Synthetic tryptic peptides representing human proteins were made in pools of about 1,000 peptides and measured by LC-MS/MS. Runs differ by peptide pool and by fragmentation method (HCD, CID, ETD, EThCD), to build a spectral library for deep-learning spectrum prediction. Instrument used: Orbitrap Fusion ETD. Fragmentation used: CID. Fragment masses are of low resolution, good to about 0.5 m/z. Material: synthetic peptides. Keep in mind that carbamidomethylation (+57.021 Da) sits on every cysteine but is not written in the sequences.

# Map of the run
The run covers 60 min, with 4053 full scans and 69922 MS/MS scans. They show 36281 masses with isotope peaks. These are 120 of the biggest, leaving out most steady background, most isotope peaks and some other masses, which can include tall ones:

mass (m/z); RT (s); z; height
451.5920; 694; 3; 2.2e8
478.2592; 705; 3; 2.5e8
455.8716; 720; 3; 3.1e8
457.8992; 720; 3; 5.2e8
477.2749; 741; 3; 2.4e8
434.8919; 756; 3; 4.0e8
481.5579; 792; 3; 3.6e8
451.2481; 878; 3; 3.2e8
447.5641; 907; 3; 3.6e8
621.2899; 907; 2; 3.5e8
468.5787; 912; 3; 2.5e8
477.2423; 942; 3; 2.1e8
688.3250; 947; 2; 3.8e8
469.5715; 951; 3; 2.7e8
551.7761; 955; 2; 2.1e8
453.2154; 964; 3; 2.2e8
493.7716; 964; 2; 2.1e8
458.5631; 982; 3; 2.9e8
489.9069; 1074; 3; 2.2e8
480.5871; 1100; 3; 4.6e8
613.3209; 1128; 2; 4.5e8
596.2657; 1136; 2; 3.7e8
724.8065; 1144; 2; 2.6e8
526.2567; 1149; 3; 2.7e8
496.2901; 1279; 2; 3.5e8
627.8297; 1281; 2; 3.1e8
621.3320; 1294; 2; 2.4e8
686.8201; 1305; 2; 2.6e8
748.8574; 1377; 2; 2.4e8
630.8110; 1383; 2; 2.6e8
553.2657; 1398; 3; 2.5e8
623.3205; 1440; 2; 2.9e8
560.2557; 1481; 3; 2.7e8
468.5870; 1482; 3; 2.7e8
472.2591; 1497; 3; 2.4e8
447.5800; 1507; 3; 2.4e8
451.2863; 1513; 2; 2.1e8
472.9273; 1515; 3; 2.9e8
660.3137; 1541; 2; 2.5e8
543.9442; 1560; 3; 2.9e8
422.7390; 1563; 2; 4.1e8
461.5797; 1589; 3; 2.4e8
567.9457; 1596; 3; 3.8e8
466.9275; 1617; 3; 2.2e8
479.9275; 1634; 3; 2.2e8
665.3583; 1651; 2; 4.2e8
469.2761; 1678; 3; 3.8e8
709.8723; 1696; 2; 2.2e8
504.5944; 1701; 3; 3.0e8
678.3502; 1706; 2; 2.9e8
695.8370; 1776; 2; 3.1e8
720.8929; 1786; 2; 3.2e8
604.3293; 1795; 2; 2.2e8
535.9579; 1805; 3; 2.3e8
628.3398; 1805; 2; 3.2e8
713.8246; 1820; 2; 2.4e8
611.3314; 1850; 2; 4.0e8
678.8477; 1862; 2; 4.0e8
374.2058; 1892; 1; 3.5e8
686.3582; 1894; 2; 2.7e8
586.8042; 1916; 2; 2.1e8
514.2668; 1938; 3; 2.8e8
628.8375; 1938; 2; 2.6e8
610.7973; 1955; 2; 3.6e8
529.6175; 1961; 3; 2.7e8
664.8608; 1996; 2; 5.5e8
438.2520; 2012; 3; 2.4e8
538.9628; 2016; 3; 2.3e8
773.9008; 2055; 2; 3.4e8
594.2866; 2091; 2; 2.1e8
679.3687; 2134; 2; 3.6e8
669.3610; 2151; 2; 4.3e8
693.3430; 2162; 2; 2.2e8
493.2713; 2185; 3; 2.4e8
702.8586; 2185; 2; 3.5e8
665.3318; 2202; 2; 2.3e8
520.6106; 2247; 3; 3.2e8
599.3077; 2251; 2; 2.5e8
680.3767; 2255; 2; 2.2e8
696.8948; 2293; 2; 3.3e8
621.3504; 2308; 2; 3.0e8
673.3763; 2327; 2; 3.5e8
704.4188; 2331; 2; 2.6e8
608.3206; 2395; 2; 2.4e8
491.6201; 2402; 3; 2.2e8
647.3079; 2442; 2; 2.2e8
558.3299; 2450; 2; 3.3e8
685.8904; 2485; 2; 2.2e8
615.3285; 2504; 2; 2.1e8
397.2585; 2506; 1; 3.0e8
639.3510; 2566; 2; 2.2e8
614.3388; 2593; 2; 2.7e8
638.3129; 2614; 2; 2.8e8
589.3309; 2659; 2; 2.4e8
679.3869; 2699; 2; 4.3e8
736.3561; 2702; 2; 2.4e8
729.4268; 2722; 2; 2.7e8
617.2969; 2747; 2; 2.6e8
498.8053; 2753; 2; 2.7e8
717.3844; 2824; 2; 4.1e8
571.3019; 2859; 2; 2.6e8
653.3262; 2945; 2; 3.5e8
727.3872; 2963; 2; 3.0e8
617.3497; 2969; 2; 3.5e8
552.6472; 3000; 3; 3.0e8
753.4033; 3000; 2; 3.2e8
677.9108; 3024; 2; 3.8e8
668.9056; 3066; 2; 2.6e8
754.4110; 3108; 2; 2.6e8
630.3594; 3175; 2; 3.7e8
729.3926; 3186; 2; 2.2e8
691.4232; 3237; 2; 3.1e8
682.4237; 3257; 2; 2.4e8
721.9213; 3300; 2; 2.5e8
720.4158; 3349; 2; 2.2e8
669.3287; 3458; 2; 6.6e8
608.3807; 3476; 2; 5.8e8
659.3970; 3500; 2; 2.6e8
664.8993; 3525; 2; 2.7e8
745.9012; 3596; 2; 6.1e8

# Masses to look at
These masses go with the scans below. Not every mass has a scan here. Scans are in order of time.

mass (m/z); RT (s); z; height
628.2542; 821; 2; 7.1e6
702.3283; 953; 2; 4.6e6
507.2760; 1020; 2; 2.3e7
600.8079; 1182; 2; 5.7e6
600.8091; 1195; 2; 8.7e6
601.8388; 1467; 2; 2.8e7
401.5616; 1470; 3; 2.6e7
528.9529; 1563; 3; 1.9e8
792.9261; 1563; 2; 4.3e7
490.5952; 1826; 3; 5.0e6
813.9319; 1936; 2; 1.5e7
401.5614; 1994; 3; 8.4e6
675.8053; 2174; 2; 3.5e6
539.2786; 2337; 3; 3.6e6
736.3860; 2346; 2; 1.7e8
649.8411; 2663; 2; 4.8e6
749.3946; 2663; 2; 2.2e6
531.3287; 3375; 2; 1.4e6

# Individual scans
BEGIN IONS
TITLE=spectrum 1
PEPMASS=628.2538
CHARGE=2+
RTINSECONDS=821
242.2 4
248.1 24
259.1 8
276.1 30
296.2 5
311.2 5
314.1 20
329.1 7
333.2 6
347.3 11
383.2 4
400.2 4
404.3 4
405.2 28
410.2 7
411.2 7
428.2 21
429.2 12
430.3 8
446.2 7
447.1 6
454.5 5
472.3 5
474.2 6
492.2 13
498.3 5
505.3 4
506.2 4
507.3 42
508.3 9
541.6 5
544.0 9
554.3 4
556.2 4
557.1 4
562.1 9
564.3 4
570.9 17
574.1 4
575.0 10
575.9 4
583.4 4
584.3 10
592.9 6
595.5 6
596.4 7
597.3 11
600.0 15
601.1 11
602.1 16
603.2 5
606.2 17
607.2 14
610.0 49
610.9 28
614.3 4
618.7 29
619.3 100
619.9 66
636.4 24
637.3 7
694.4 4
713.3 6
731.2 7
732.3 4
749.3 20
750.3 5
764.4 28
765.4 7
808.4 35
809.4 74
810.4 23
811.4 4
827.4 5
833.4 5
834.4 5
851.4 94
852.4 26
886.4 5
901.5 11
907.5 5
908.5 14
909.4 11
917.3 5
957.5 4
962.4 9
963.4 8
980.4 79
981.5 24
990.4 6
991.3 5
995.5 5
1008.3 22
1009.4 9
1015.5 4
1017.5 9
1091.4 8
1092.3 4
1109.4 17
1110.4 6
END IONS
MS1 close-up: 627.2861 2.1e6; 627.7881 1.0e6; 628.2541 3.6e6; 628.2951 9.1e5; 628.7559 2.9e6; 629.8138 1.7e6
What each peak is: 619.3 -> precursor-18^2; 851.4 -> y7; 980.4 -> y8; 507.3 -> y4; 276.1 -> b2; 764.4 -> y6; 405.2 -> b3; 852.4 -> y7 isotope; 248.1 -> y2; 636.4 -> y5; 981.5 -> y8 isotope; 1008.3 -> b8; 749.3 -> b6; 570.9 -> y9^2; 1109.4 -> b9; 602.1 -> b5-18; 492.2 -> b4; 347.3 -> y3; 508.3 -> y4 isotope; 962.4 -> y8-18; 1009.4 -> b8 isotope; 1091.4 -> b9-18; 731.2 -> b6-18; 765.4 -> y6 isotope; 637.3 -> y5 isotope; 1110.4 -> b9 isotope; 990.4 -> b8-18; 474.2 -> b4-18; 834.4 -> y7-17; 833.4 -> y7-18; 750.3 -> b6 isotope
What it could be:
  DCESQECVTK | 99%

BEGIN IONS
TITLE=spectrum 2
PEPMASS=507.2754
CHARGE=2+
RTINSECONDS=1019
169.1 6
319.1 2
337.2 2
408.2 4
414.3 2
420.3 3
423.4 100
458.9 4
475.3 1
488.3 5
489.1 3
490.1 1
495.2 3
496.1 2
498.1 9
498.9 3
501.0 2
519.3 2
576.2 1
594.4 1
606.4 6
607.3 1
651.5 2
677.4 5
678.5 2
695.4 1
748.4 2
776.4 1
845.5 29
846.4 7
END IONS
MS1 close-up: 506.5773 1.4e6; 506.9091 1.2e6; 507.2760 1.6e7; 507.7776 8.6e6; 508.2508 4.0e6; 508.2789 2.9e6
What each peak is: 423.4 -> y9^2; 845.5 -> y9; 498.1 -> precursor-18^2; 846.4 -> y9 isotope; 606.4 -> y6; 169.1 -> b2; 458.9 -> y10^2; 408.2 -> b5; 495.2 -> b6; 420.3 -> y4; 337.2 -> b4; 695.4 -> b8; 607.3 -> y6 isotope; 594.4 -> b7
What it could be:
  PAPAASVTGSR | 99%

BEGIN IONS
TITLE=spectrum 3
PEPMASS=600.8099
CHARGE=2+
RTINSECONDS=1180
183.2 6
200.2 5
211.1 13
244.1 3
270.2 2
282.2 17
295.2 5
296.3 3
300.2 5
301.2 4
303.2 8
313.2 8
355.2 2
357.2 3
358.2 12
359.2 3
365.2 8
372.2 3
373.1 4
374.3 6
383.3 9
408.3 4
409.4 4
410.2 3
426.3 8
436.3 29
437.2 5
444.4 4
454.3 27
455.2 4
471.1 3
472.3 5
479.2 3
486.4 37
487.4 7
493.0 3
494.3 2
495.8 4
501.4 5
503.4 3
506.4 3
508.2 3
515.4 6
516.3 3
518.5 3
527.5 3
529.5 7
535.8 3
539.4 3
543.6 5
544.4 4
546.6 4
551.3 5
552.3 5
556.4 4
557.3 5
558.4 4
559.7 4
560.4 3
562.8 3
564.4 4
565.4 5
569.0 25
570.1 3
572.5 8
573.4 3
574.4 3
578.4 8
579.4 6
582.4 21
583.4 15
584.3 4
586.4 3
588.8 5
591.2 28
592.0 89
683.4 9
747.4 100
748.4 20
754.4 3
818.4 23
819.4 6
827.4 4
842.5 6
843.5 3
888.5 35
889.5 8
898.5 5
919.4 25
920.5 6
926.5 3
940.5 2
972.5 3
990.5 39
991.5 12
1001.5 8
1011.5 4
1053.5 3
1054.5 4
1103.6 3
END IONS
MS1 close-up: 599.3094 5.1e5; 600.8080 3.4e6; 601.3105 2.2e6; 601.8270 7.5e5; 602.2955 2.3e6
What each peak is: 747.4 -> y6; 592.0 -> precursor-18^2; 990.5 -> y9; 436.3 -> b5-18; 454.3 -> b5; 919.4 -> y8; 818.4 -> y7; 748.4 -> y6 isotope; 282.2 -> b3; 211.1 -> b2; 991.5 -> y9 isotope; 383.3 -> b4; 426.3 -> a5; 365.2 -> b4-18; 303.2 -> y2; 183.2 -> a2; 819.4 -> y7 isotope; 920.5 -> y8 isotope; 898.5 -> b9; 437.2 -> b5-18 isotope; 551.3 -> b6; 455.2 -> b5 isotope; 503.4 -> y4; 1103.6 -> y10; 972.5 -> y9-18
What it could be:
  PLATAPM[Oxidation]AEQR | 98%

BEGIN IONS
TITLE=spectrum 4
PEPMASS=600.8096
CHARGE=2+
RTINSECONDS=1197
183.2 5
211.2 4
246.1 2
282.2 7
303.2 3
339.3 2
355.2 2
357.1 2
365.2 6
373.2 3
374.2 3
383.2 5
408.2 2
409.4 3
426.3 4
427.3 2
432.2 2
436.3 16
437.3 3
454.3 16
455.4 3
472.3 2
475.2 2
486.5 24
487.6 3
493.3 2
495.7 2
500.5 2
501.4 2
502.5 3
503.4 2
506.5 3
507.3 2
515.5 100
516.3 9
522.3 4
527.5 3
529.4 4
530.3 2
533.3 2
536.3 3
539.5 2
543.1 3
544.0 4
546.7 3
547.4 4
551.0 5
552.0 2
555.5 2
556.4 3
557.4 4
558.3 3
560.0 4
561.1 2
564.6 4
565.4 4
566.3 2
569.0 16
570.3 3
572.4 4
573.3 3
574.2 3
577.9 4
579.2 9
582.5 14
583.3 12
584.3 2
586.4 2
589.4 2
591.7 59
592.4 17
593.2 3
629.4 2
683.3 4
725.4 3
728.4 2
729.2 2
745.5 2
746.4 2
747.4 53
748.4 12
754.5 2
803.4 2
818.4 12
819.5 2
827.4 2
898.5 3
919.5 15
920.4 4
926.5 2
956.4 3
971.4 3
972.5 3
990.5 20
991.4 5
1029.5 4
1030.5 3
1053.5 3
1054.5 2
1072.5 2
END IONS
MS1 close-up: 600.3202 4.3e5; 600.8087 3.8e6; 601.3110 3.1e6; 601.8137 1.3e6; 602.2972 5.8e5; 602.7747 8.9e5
The same precursor as scan 3 and at about the same time. Shared peaks include that scan's b4, b5, b9, y2, y6, y7, y8 and y9.
What each peak is: 591.7 -> precursor-18^2; 747.4 -> y6; 990.5 -> y9; 454.3 -> b5; 436.3 -> b5-18; 919.5 -> y8; 818.4 -> y7; 748.4 -> y6 isotope; 282.2 -> b3; 991.4 -> y9 isotope; 383.2 -> b4; 183.2 -> a2; 426.3 -> a5; 211.2 -> b2; 920.4 -> y8 isotope; 455.4 -> b5 isotope; 972.5 -> y9-18; 437.3 -> b5-18 isotope; 303.2 -> y2; 898.5 -> b9; 432.2 -> y3; 819.5 -> y7 isotope; 533.3 -> b6-18
What it could be:
  PLATAPM[Oxidation]AEQR | 99%

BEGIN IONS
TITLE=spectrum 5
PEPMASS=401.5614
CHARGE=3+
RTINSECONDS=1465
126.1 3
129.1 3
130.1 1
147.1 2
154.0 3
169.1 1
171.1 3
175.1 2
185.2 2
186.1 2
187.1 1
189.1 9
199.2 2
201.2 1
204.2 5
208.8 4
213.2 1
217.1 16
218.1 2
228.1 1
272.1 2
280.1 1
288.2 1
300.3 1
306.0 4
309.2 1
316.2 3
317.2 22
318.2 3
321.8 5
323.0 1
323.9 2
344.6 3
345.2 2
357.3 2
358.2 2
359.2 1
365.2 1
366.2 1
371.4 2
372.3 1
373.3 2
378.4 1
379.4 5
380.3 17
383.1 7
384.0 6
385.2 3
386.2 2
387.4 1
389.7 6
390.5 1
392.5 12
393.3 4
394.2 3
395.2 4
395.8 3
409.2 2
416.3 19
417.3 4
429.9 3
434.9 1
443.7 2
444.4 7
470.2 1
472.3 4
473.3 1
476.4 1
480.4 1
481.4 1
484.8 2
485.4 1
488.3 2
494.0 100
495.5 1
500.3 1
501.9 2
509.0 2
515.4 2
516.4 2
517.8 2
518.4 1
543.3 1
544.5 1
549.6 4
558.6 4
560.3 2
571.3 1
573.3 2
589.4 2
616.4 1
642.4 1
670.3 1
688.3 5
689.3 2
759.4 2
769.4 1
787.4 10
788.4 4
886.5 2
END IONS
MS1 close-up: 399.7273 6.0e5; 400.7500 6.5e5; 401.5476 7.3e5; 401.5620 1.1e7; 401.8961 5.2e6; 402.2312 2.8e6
What each peak is: 494.0 -> y9^2; 317.2 -> y3; 416.3 -> y4; 380.3 -> y7^2; 217.1 -> b2; 787.4 -> b7; 189.1 -> a2; 688.3 -> b6; 204.2 -> y2; 558.6 -> y10^2; 417.3 -> y4 isotope; 788.4 -> b7 isotope; 129.1 -> y1-18; 316.2 -> b3; 515.4 -> y5; 199.2 -> b2-18; 689.3 -> b6 isotope
What it could be:
  SEVKEDVVLGK | 99%

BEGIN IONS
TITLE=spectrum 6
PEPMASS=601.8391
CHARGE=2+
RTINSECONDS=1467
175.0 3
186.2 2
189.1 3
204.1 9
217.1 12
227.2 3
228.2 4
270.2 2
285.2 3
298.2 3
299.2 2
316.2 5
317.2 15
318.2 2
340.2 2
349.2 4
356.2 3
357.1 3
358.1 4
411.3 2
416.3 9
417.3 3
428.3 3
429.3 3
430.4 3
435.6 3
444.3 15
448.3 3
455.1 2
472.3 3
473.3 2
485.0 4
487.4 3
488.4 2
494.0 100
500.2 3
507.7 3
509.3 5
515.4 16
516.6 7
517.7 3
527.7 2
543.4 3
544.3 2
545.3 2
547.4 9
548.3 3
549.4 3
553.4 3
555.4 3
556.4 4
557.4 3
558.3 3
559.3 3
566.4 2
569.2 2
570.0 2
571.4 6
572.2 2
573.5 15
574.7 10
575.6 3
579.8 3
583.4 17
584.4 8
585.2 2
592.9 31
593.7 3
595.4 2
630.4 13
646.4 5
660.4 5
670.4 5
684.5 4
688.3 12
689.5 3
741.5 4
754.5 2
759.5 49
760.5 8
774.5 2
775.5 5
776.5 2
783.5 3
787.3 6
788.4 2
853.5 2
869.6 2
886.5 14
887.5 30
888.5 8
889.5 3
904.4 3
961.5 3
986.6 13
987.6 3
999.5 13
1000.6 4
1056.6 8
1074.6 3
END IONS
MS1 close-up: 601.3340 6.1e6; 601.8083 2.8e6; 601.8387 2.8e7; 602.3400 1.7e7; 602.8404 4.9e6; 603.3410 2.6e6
The same neutral mass as scan 5, at another charge and at about the same time. Recurring here: that scan's b3, b6, b7, y2, y3, y4, y5 and y9^2.
What each peak is: 494.0 -> y9^2; 759.5 -> y7; 592.9 -> precursor-18^2; 887.5 -> y8; 515.4 -> y5; 317.2 -> y3; 444.3 -> b4 or y8^2; 886.5 -> b8; 630.4 -> y6; 986.6 -> y9; 999.5 -> b9; 688.3 -> b6; 217.1 -> b2; 204.1 -> y2; 416.3 -> y4; 760.5 -> y7 isotope; 1056.6 -> b10; 888.5 -> y8 isotope; 516.6 -> y5 isotope; 787.3 -> b7; 670.4 -> b6-18; 316.2 -> b3; 1000.6 -> b9 isotope; 987.6 -> y9 isotope; 298.2 -> b3-18; 417.3 -> y4 isotope; 689.5 -> b6 isotope; 189.1 -> a2; 186.2 -> y2-18; 788.4 -> b7 isotope
What it could be:
  SEVKEDVVLGK | 99%

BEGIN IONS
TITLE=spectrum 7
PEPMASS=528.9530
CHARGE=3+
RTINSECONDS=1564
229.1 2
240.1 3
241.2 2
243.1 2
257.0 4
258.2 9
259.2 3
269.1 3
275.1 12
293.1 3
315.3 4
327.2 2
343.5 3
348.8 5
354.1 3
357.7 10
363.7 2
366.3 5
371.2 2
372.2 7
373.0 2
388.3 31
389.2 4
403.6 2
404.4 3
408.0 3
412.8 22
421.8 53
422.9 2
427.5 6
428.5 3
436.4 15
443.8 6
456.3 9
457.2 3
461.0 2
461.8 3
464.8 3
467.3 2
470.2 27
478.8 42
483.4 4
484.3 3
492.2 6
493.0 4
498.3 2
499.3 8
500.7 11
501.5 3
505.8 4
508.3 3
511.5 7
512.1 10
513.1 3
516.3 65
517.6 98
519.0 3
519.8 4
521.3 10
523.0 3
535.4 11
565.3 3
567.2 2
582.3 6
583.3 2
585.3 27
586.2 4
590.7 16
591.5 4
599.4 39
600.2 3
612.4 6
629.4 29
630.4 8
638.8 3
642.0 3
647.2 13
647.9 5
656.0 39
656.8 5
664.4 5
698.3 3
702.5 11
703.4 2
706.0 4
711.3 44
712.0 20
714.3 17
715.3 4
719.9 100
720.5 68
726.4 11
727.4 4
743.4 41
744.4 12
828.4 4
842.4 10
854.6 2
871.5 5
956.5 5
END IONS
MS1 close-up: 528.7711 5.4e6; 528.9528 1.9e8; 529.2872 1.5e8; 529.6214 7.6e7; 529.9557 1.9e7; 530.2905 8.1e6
What each peak is: 719.9 -> b12^2; 516.3 -> y4; 421.8 -> b7^2; 478.8 -> b8^2; 743.4 -> y6; 656.0 -> b11^2; 599.4 -> b10^2; 388.3 -> y3; 629.4 -> y5; 470.2 -> b8-17^2 or b8-18^2; 585.3 -> b5; 412.8 -> b7-18^2; 714.3 -> b6; 436.4 -> y7^2; 744.4 -> y6 isotope; 275.1 -> y2; 535.4 -> b9^2; 726.4 -> y6-17; 500.7 -> y8^2; 842.4 -> b7; 357.7 -> b6^2; 456.3 -> b4; 258.2 -> y2-17; 630.4 -> y5 isotope; 956.5 -> b8; 871.5 -> y7; 586.2 -> b5 isotope; 389.2 -> y3 isotope; 715.3 -> b6 isotope; 727.4 -> y6-17 isotope; 565.3 -> y9^2; 457.2 -> b4 isotope
What it could be:
  GRELEEQNLQLQK | 99%

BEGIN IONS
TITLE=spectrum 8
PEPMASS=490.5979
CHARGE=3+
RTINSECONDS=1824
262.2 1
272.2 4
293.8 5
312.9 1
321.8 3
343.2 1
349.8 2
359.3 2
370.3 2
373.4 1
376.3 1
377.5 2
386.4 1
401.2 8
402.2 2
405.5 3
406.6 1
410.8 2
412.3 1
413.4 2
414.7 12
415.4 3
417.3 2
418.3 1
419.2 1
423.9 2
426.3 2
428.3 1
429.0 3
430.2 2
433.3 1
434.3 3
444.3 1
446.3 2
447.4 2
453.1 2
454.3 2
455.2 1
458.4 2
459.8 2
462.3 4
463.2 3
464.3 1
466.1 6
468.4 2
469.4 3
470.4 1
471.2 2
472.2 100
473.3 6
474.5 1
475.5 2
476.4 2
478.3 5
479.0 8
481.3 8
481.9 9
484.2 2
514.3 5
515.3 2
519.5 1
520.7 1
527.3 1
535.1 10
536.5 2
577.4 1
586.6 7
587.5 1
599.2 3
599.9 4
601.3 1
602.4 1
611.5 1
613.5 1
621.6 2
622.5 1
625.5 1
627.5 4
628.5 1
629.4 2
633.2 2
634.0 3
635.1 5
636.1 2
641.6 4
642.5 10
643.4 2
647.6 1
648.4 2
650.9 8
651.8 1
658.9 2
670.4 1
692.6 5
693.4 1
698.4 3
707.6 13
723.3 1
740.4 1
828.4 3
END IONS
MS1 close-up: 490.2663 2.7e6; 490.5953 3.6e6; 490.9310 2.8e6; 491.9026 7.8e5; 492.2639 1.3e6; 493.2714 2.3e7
What each peak is: 414.7 -> y7^2; 535.1 -> y9^2; 642.5 -> b5; 401.2 -> b3; 481.3 -> y4-18; 478.3 -> y8^2; 514.3 -> b4; 643.4 -> b5 isotope; 402.2 -> b3 isotope; 515.3 -> b4 isotope
What it could be:
  DRELQQAELPNR picked at isotope +1 | 35%

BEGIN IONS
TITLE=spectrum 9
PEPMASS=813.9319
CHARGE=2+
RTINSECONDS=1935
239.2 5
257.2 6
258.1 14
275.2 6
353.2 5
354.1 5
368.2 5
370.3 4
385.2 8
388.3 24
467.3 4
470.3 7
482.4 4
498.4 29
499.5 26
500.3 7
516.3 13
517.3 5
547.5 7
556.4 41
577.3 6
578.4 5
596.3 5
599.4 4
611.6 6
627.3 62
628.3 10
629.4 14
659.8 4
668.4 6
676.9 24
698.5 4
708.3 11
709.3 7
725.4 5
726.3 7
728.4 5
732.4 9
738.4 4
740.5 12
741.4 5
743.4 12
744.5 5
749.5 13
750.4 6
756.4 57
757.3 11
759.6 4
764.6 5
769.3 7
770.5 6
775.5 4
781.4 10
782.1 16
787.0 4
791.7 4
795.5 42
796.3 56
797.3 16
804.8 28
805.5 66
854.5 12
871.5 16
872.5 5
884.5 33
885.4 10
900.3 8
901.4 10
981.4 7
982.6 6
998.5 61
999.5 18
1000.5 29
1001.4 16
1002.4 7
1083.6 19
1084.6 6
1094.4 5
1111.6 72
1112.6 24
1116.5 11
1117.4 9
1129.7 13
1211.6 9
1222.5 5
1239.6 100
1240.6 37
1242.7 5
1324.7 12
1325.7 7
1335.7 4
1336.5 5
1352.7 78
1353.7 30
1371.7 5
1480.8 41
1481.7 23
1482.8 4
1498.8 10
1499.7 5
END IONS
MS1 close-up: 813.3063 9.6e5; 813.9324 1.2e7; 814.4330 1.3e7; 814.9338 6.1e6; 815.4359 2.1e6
Against scan 7, this peptide measures about 42.01 Da heavier. Shared peaks include scan 7's y2, y3, y4, y5, y6 and y7. Moved by the same mass, divided by the ion's charge: that scan's b5 to 627.3, b6 to 756.4, b7 to 884.5, b8 to 998.5, b11^2 to 676.9.
What each peak is: 1239.6 -> b10; 1352.7 -> b11; 1111.6 -> b9; 627.3 -> b5; 998.5 -> b8; 756.4 -> b6; 1480.8 -> b12; 556.4 -> b9^2 or y9-18^2; 1240.6 -> b10 isotope; 884.5 -> b7; 498.4 -> b4 or y4-18; 1000.5 -> y8; 804.8 -> precursor-18^2; 388.3 -> y3; 676.9 -> b11^2; 1481.7 -> b12 isotope; 1083.6 -> a9; 999.5 -> b8 isotope; 1001.4 -> y8 isotope; 871.5 -> y7; 258.1 -> y2-17; 629.4 -> y5; 516.3 -> y4; 1129.7 -> y9; 854.5 -> y7-17; 743.4 -> y6; 1324.7 -> a11; 757.3 -> b6 isotope; 885.4 -> b7 isotope; 628.3 -> b5 isotope; 1211.6 -> a10; 385.2 -> b3; 981.4 -> b8-17; 726.3 -> y6-17; 470.3 -> a4; 275.2 -> y2; 257.2 -> y2-18; 728.4 -> a6; 368.2 -> b3-17; 725.4 -> y6-18; 1094.4 -> b9-17; 1222.5 -> b10-17; 1242.7 -> y10; 764.6 -> y12^2; 517.3 -> y4 isotope; 1371.7 -> y11; 744.5 -> y6 isotope; 872.5 -> y7 isotope; 239.2 -> b2-17; 1335.7 -> b11-17; 370.3 -> y3-18; 738.4 -> b6-18; 599.4 -> a5
What it could be:
  [Acetyl]-GRELEEQNLQLQK | 85%

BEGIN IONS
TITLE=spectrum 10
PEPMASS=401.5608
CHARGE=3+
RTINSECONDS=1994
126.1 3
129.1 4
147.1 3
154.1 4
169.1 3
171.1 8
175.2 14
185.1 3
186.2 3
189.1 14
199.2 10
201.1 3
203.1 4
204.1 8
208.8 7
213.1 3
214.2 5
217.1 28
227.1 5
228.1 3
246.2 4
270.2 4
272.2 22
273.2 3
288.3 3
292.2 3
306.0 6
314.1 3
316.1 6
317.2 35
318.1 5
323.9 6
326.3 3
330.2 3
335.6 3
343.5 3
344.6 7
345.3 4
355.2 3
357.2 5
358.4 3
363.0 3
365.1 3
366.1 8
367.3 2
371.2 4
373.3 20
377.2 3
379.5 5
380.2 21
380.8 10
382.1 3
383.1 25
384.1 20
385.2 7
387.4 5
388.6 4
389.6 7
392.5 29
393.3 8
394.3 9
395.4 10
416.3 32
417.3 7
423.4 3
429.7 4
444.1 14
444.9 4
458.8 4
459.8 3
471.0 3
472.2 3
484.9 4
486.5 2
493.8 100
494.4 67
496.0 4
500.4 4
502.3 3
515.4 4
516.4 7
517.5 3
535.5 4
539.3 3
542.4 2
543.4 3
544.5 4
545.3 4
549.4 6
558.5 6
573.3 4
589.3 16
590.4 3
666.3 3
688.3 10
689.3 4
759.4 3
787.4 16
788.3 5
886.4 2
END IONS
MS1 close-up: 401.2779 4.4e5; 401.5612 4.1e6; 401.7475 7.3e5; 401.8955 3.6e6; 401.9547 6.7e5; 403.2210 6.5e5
The same precursor as scan 5, but 9 min later. Recurring here: that scan's b6, b7, y2, y3, y4, y5, y7^2 and y9^2.
What each peak is: 493.8 -> y9^2; 317.2 -> y3; 416.3 -> y4; 217.1 -> b2; 380.2 -> y7^2; 787.4 -> b7; 189.1 -> a2; 688.3 -> b6; 199.2 -> b2-18; 394.3 -> b7^2; 204.1 -> y2; 417.3 -> y4 isotope; 316.1 -> b3; 788.3 -> b7 isotope; 515.4 -> y5; 573.3 -> b5; 689.3 -> b6 isotope; 759.4 -> y7; 147.1 -> y1
What it could be:
  SEVKEDVVLGK | 99%

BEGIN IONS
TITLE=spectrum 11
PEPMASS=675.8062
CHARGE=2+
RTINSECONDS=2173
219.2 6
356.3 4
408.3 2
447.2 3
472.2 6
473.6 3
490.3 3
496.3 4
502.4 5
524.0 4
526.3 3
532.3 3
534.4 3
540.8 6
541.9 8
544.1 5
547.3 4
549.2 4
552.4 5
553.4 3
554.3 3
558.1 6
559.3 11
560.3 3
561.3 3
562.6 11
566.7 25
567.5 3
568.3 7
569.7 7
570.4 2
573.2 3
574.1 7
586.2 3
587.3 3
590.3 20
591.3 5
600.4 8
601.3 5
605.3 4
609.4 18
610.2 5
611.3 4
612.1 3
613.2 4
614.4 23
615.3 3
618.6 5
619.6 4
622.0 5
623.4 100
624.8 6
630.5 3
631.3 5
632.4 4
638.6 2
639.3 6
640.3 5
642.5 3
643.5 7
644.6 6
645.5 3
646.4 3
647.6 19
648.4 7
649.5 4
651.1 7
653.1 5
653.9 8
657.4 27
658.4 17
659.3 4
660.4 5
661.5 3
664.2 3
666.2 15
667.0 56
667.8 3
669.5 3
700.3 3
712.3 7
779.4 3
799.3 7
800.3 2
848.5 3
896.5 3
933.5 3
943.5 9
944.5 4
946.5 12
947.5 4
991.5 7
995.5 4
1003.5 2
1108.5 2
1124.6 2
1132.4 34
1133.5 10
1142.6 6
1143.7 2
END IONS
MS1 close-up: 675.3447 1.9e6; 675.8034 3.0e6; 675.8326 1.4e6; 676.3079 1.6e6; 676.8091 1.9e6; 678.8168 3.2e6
What each peak is: 623.4 -> b11^2; 667.0 -> precursor-18^2; 1132.4 -> b10; 566.7 -> b10^2; 614.4 -> b11-18^2; 946.5 -> b8; 1133.5 -> b10 isotope; 799.3 -> b7; 712.3 -> b6; 639.3 -> y6; 219.2 -> y2; 552.4 -> y5; 549.2 -> b5; 947.5 -> b8 isotope; 532.3 -> b5-17; 1003.5 -> b9; 800.3 -> b7 isotope
What it could be:
  AQHPDYSFGELS | 99%

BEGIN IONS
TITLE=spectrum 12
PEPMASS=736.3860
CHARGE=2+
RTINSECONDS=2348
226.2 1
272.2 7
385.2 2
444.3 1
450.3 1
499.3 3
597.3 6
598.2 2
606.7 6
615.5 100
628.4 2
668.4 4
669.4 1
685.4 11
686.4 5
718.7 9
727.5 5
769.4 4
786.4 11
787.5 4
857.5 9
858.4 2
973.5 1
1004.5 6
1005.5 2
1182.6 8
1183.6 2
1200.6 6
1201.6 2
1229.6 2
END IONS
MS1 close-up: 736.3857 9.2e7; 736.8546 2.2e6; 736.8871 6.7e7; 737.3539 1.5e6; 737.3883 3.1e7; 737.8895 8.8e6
What each peak is: 615.5 -> y11^2 or b5; 786.4 -> y7; 685.4 -> y6; 857.5 -> y8; 1182.6 -> b11-18; 272.2 -> y2; 1004.5 -> y9; 597.3 -> b5-18; 1200.6 -> b11; 727.5 -> precursor-18^2; 686.4 -> b6; 787.5 -> b7; 499.3 -> y4; 1229.6 -> y11; 385.2 -> y3; 858.4 -> y8 isotope; 628.4 -> y5; 1201.6 -> b11 isotope; 1005.5 -> y9 isotope; 598.2 -> b5-18 isotope; 450.3 -> b4-18; 973.5 -> b9
What it could be:
  ELPQFATGENLPR | 99%

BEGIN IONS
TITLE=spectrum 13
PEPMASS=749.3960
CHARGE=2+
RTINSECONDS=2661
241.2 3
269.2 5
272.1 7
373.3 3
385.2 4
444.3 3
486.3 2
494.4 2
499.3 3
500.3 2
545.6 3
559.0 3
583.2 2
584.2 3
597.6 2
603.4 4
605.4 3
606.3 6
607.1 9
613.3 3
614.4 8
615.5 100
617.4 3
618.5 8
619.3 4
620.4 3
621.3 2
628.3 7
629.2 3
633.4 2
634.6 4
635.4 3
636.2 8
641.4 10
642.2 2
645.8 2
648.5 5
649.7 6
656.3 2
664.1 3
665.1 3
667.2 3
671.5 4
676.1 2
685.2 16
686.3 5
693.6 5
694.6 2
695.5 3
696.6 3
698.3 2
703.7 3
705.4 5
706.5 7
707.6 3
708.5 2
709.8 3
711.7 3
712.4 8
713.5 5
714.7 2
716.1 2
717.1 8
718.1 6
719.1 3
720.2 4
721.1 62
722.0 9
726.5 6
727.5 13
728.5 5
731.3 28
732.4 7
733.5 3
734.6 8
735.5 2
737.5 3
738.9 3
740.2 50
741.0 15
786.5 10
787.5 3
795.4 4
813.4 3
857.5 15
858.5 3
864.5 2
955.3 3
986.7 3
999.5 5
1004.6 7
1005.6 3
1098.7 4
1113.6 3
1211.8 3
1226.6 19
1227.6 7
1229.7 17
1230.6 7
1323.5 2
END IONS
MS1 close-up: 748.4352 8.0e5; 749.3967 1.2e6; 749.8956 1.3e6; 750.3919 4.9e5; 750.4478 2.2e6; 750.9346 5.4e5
Relative to scan 12, this peptide measures about 26.02 Da heavier. Recurring here: scan 12's y3, y4, y5, y6, y7, y8, y9 and y11. Shifted by that mass: scan 12's b6 to 712.4, b7 to 813.4, b9 to 999.5, b11 to 1226.6.
What each peak is: 615.5 -> y11^2; 740.2 -> precursor-18^2; 1226.6 -> b11; 1229.7 -> y11; 685.2 -> y6; 857.5 -> y8; 786.5 -> y7; 641.4 -> b5; 712.4 -> b6; 628.3 -> y5; 1004.6 -> y9; 1227.6 -> b11 isotope; 272.1 -> y2; 1230.6 -> y11 isotope; 686.3 -> y6 isotope; 269.2 -> b2; 999.5 -> b9; 385.2 -> y3; 795.4 -> b7-18; 613.3 -> a5; 629.2 -> y5 isotope; 813.4 -> b7; 499.3 -> y4; 695.5 -> b6-17; 787.5 -> y7 isotope; 1113.6 -> b10; 1005.6 -> y9 isotope; 241.2 -> a2; 858.5 -> y8 isotope; 494.4 -> b4; 642.2 -> b5 isotope
What it could be:
  [Delta:H(2)C(2)]-ELPQFATGENLPR | 90%

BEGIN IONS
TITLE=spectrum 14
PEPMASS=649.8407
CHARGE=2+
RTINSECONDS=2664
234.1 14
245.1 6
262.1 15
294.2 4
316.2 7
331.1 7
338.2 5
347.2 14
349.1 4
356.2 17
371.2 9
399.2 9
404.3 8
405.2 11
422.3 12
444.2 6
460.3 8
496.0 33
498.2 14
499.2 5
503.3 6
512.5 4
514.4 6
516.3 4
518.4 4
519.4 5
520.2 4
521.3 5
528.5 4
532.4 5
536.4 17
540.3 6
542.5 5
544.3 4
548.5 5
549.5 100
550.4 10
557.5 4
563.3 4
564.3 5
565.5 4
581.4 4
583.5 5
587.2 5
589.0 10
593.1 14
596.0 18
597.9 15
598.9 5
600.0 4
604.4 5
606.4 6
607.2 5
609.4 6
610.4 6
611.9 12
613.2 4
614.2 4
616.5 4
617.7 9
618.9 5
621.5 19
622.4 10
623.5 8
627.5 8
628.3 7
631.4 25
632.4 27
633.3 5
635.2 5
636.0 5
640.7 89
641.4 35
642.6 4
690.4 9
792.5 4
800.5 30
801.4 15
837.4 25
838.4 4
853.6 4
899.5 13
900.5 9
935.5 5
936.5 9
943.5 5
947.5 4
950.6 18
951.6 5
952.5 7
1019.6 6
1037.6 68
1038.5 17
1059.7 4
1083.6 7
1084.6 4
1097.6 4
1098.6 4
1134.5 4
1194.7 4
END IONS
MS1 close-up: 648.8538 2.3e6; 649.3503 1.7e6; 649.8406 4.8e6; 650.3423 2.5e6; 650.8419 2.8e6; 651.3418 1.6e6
What each peak is: 640.7 -> precursor-18^2; 1037.6 -> y9; 837.4 -> y7; 950.6 -> y8; 1038.5 -> y9 isotope; 262.1 -> b2; 593.1 -> y10^2; 234.1 -> a2; 347.2 -> y3; 690.4 -> y6; 460.3 -> y4; 331.1 -> b3-18; 952.5 -> b8; 444.2 -> b4-18; 609.4 -> b5; 1019.6 -> y9-18; 245.1 -> b2-17; 935.5 -> b8-17; 951.6 -> y8 isotope; 838.4 -> y7 isotope; 1134.5 -> b10-18; 349.1 -> b3
What it could be:
  NFSLM[Oxidation]TELSIK | 99%

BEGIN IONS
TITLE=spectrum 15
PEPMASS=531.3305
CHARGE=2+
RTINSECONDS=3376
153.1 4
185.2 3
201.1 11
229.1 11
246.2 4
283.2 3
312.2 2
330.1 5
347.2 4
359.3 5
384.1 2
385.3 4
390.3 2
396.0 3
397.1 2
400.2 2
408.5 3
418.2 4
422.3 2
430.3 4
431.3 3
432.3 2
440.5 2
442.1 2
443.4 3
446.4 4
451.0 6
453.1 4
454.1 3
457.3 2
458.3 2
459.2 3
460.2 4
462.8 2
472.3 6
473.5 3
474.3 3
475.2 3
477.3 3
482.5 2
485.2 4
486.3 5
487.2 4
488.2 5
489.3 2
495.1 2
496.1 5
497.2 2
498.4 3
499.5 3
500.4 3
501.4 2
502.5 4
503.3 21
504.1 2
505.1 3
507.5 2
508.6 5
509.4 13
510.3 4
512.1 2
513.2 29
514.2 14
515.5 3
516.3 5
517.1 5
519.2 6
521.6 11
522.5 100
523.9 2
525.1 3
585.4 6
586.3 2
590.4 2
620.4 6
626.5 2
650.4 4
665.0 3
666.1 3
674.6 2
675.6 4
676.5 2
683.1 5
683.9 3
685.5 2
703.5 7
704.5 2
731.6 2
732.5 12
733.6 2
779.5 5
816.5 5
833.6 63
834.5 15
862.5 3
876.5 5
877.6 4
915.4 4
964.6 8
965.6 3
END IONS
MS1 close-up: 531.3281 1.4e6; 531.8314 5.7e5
What each peak is: 522.5 -> precursor-18^2; 833.6 -> y7; 834.5 -> y7 isotope; 732.5 -> y6; 229.1 -> b2; 201.1 -> a2; 964.6 -> y8; 703.5 -> b6; 585.4 -> y5; 472.3 -> y4; 359.3 -> y3; 330.1 -> b3; 915.4 -> b8; 246.2 -> y2; 459.2 -> b4-18; 477.3 -> b4; 965.6 -> y8 isotope; 704.5 -> b6 isotope; 590.4 -> b5; 586.3 -> y5 isotope; 685.5 -> b6-18; 733.6 -> y6 isotope
What it could be:
  PMTFLLLVK | 99%

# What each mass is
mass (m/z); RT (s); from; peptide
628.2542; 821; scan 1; DCESQECVTK
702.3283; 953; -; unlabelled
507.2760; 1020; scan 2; PAPAASVTGSR
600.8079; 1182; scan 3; PLATAPM[Oxidation]AEQR
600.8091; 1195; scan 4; PLATAPM[Oxidation]AEQR
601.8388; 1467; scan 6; SEVKEDVVLGK
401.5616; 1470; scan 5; SEVKEDVVLGK
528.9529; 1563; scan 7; GRELEEQNLQLQK
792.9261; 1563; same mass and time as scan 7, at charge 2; GRELEEQNLQLQK
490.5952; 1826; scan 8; DRELQQAELPNR picked at isotope +1 (only a guess)
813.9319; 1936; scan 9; [Acetyl]-GRELEEQNLQLQK
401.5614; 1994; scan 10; SEVKEDVVLGK
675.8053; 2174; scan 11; AQHPDYSFGELS
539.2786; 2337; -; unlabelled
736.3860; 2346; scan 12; ELPQFATGENLPR
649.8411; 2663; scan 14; NFSLM[Oxidation]TELSIK
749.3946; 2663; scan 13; [Delta:H(2)C(2)]-ELPQFATGENLPR
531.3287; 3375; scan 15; PMTFLLLVK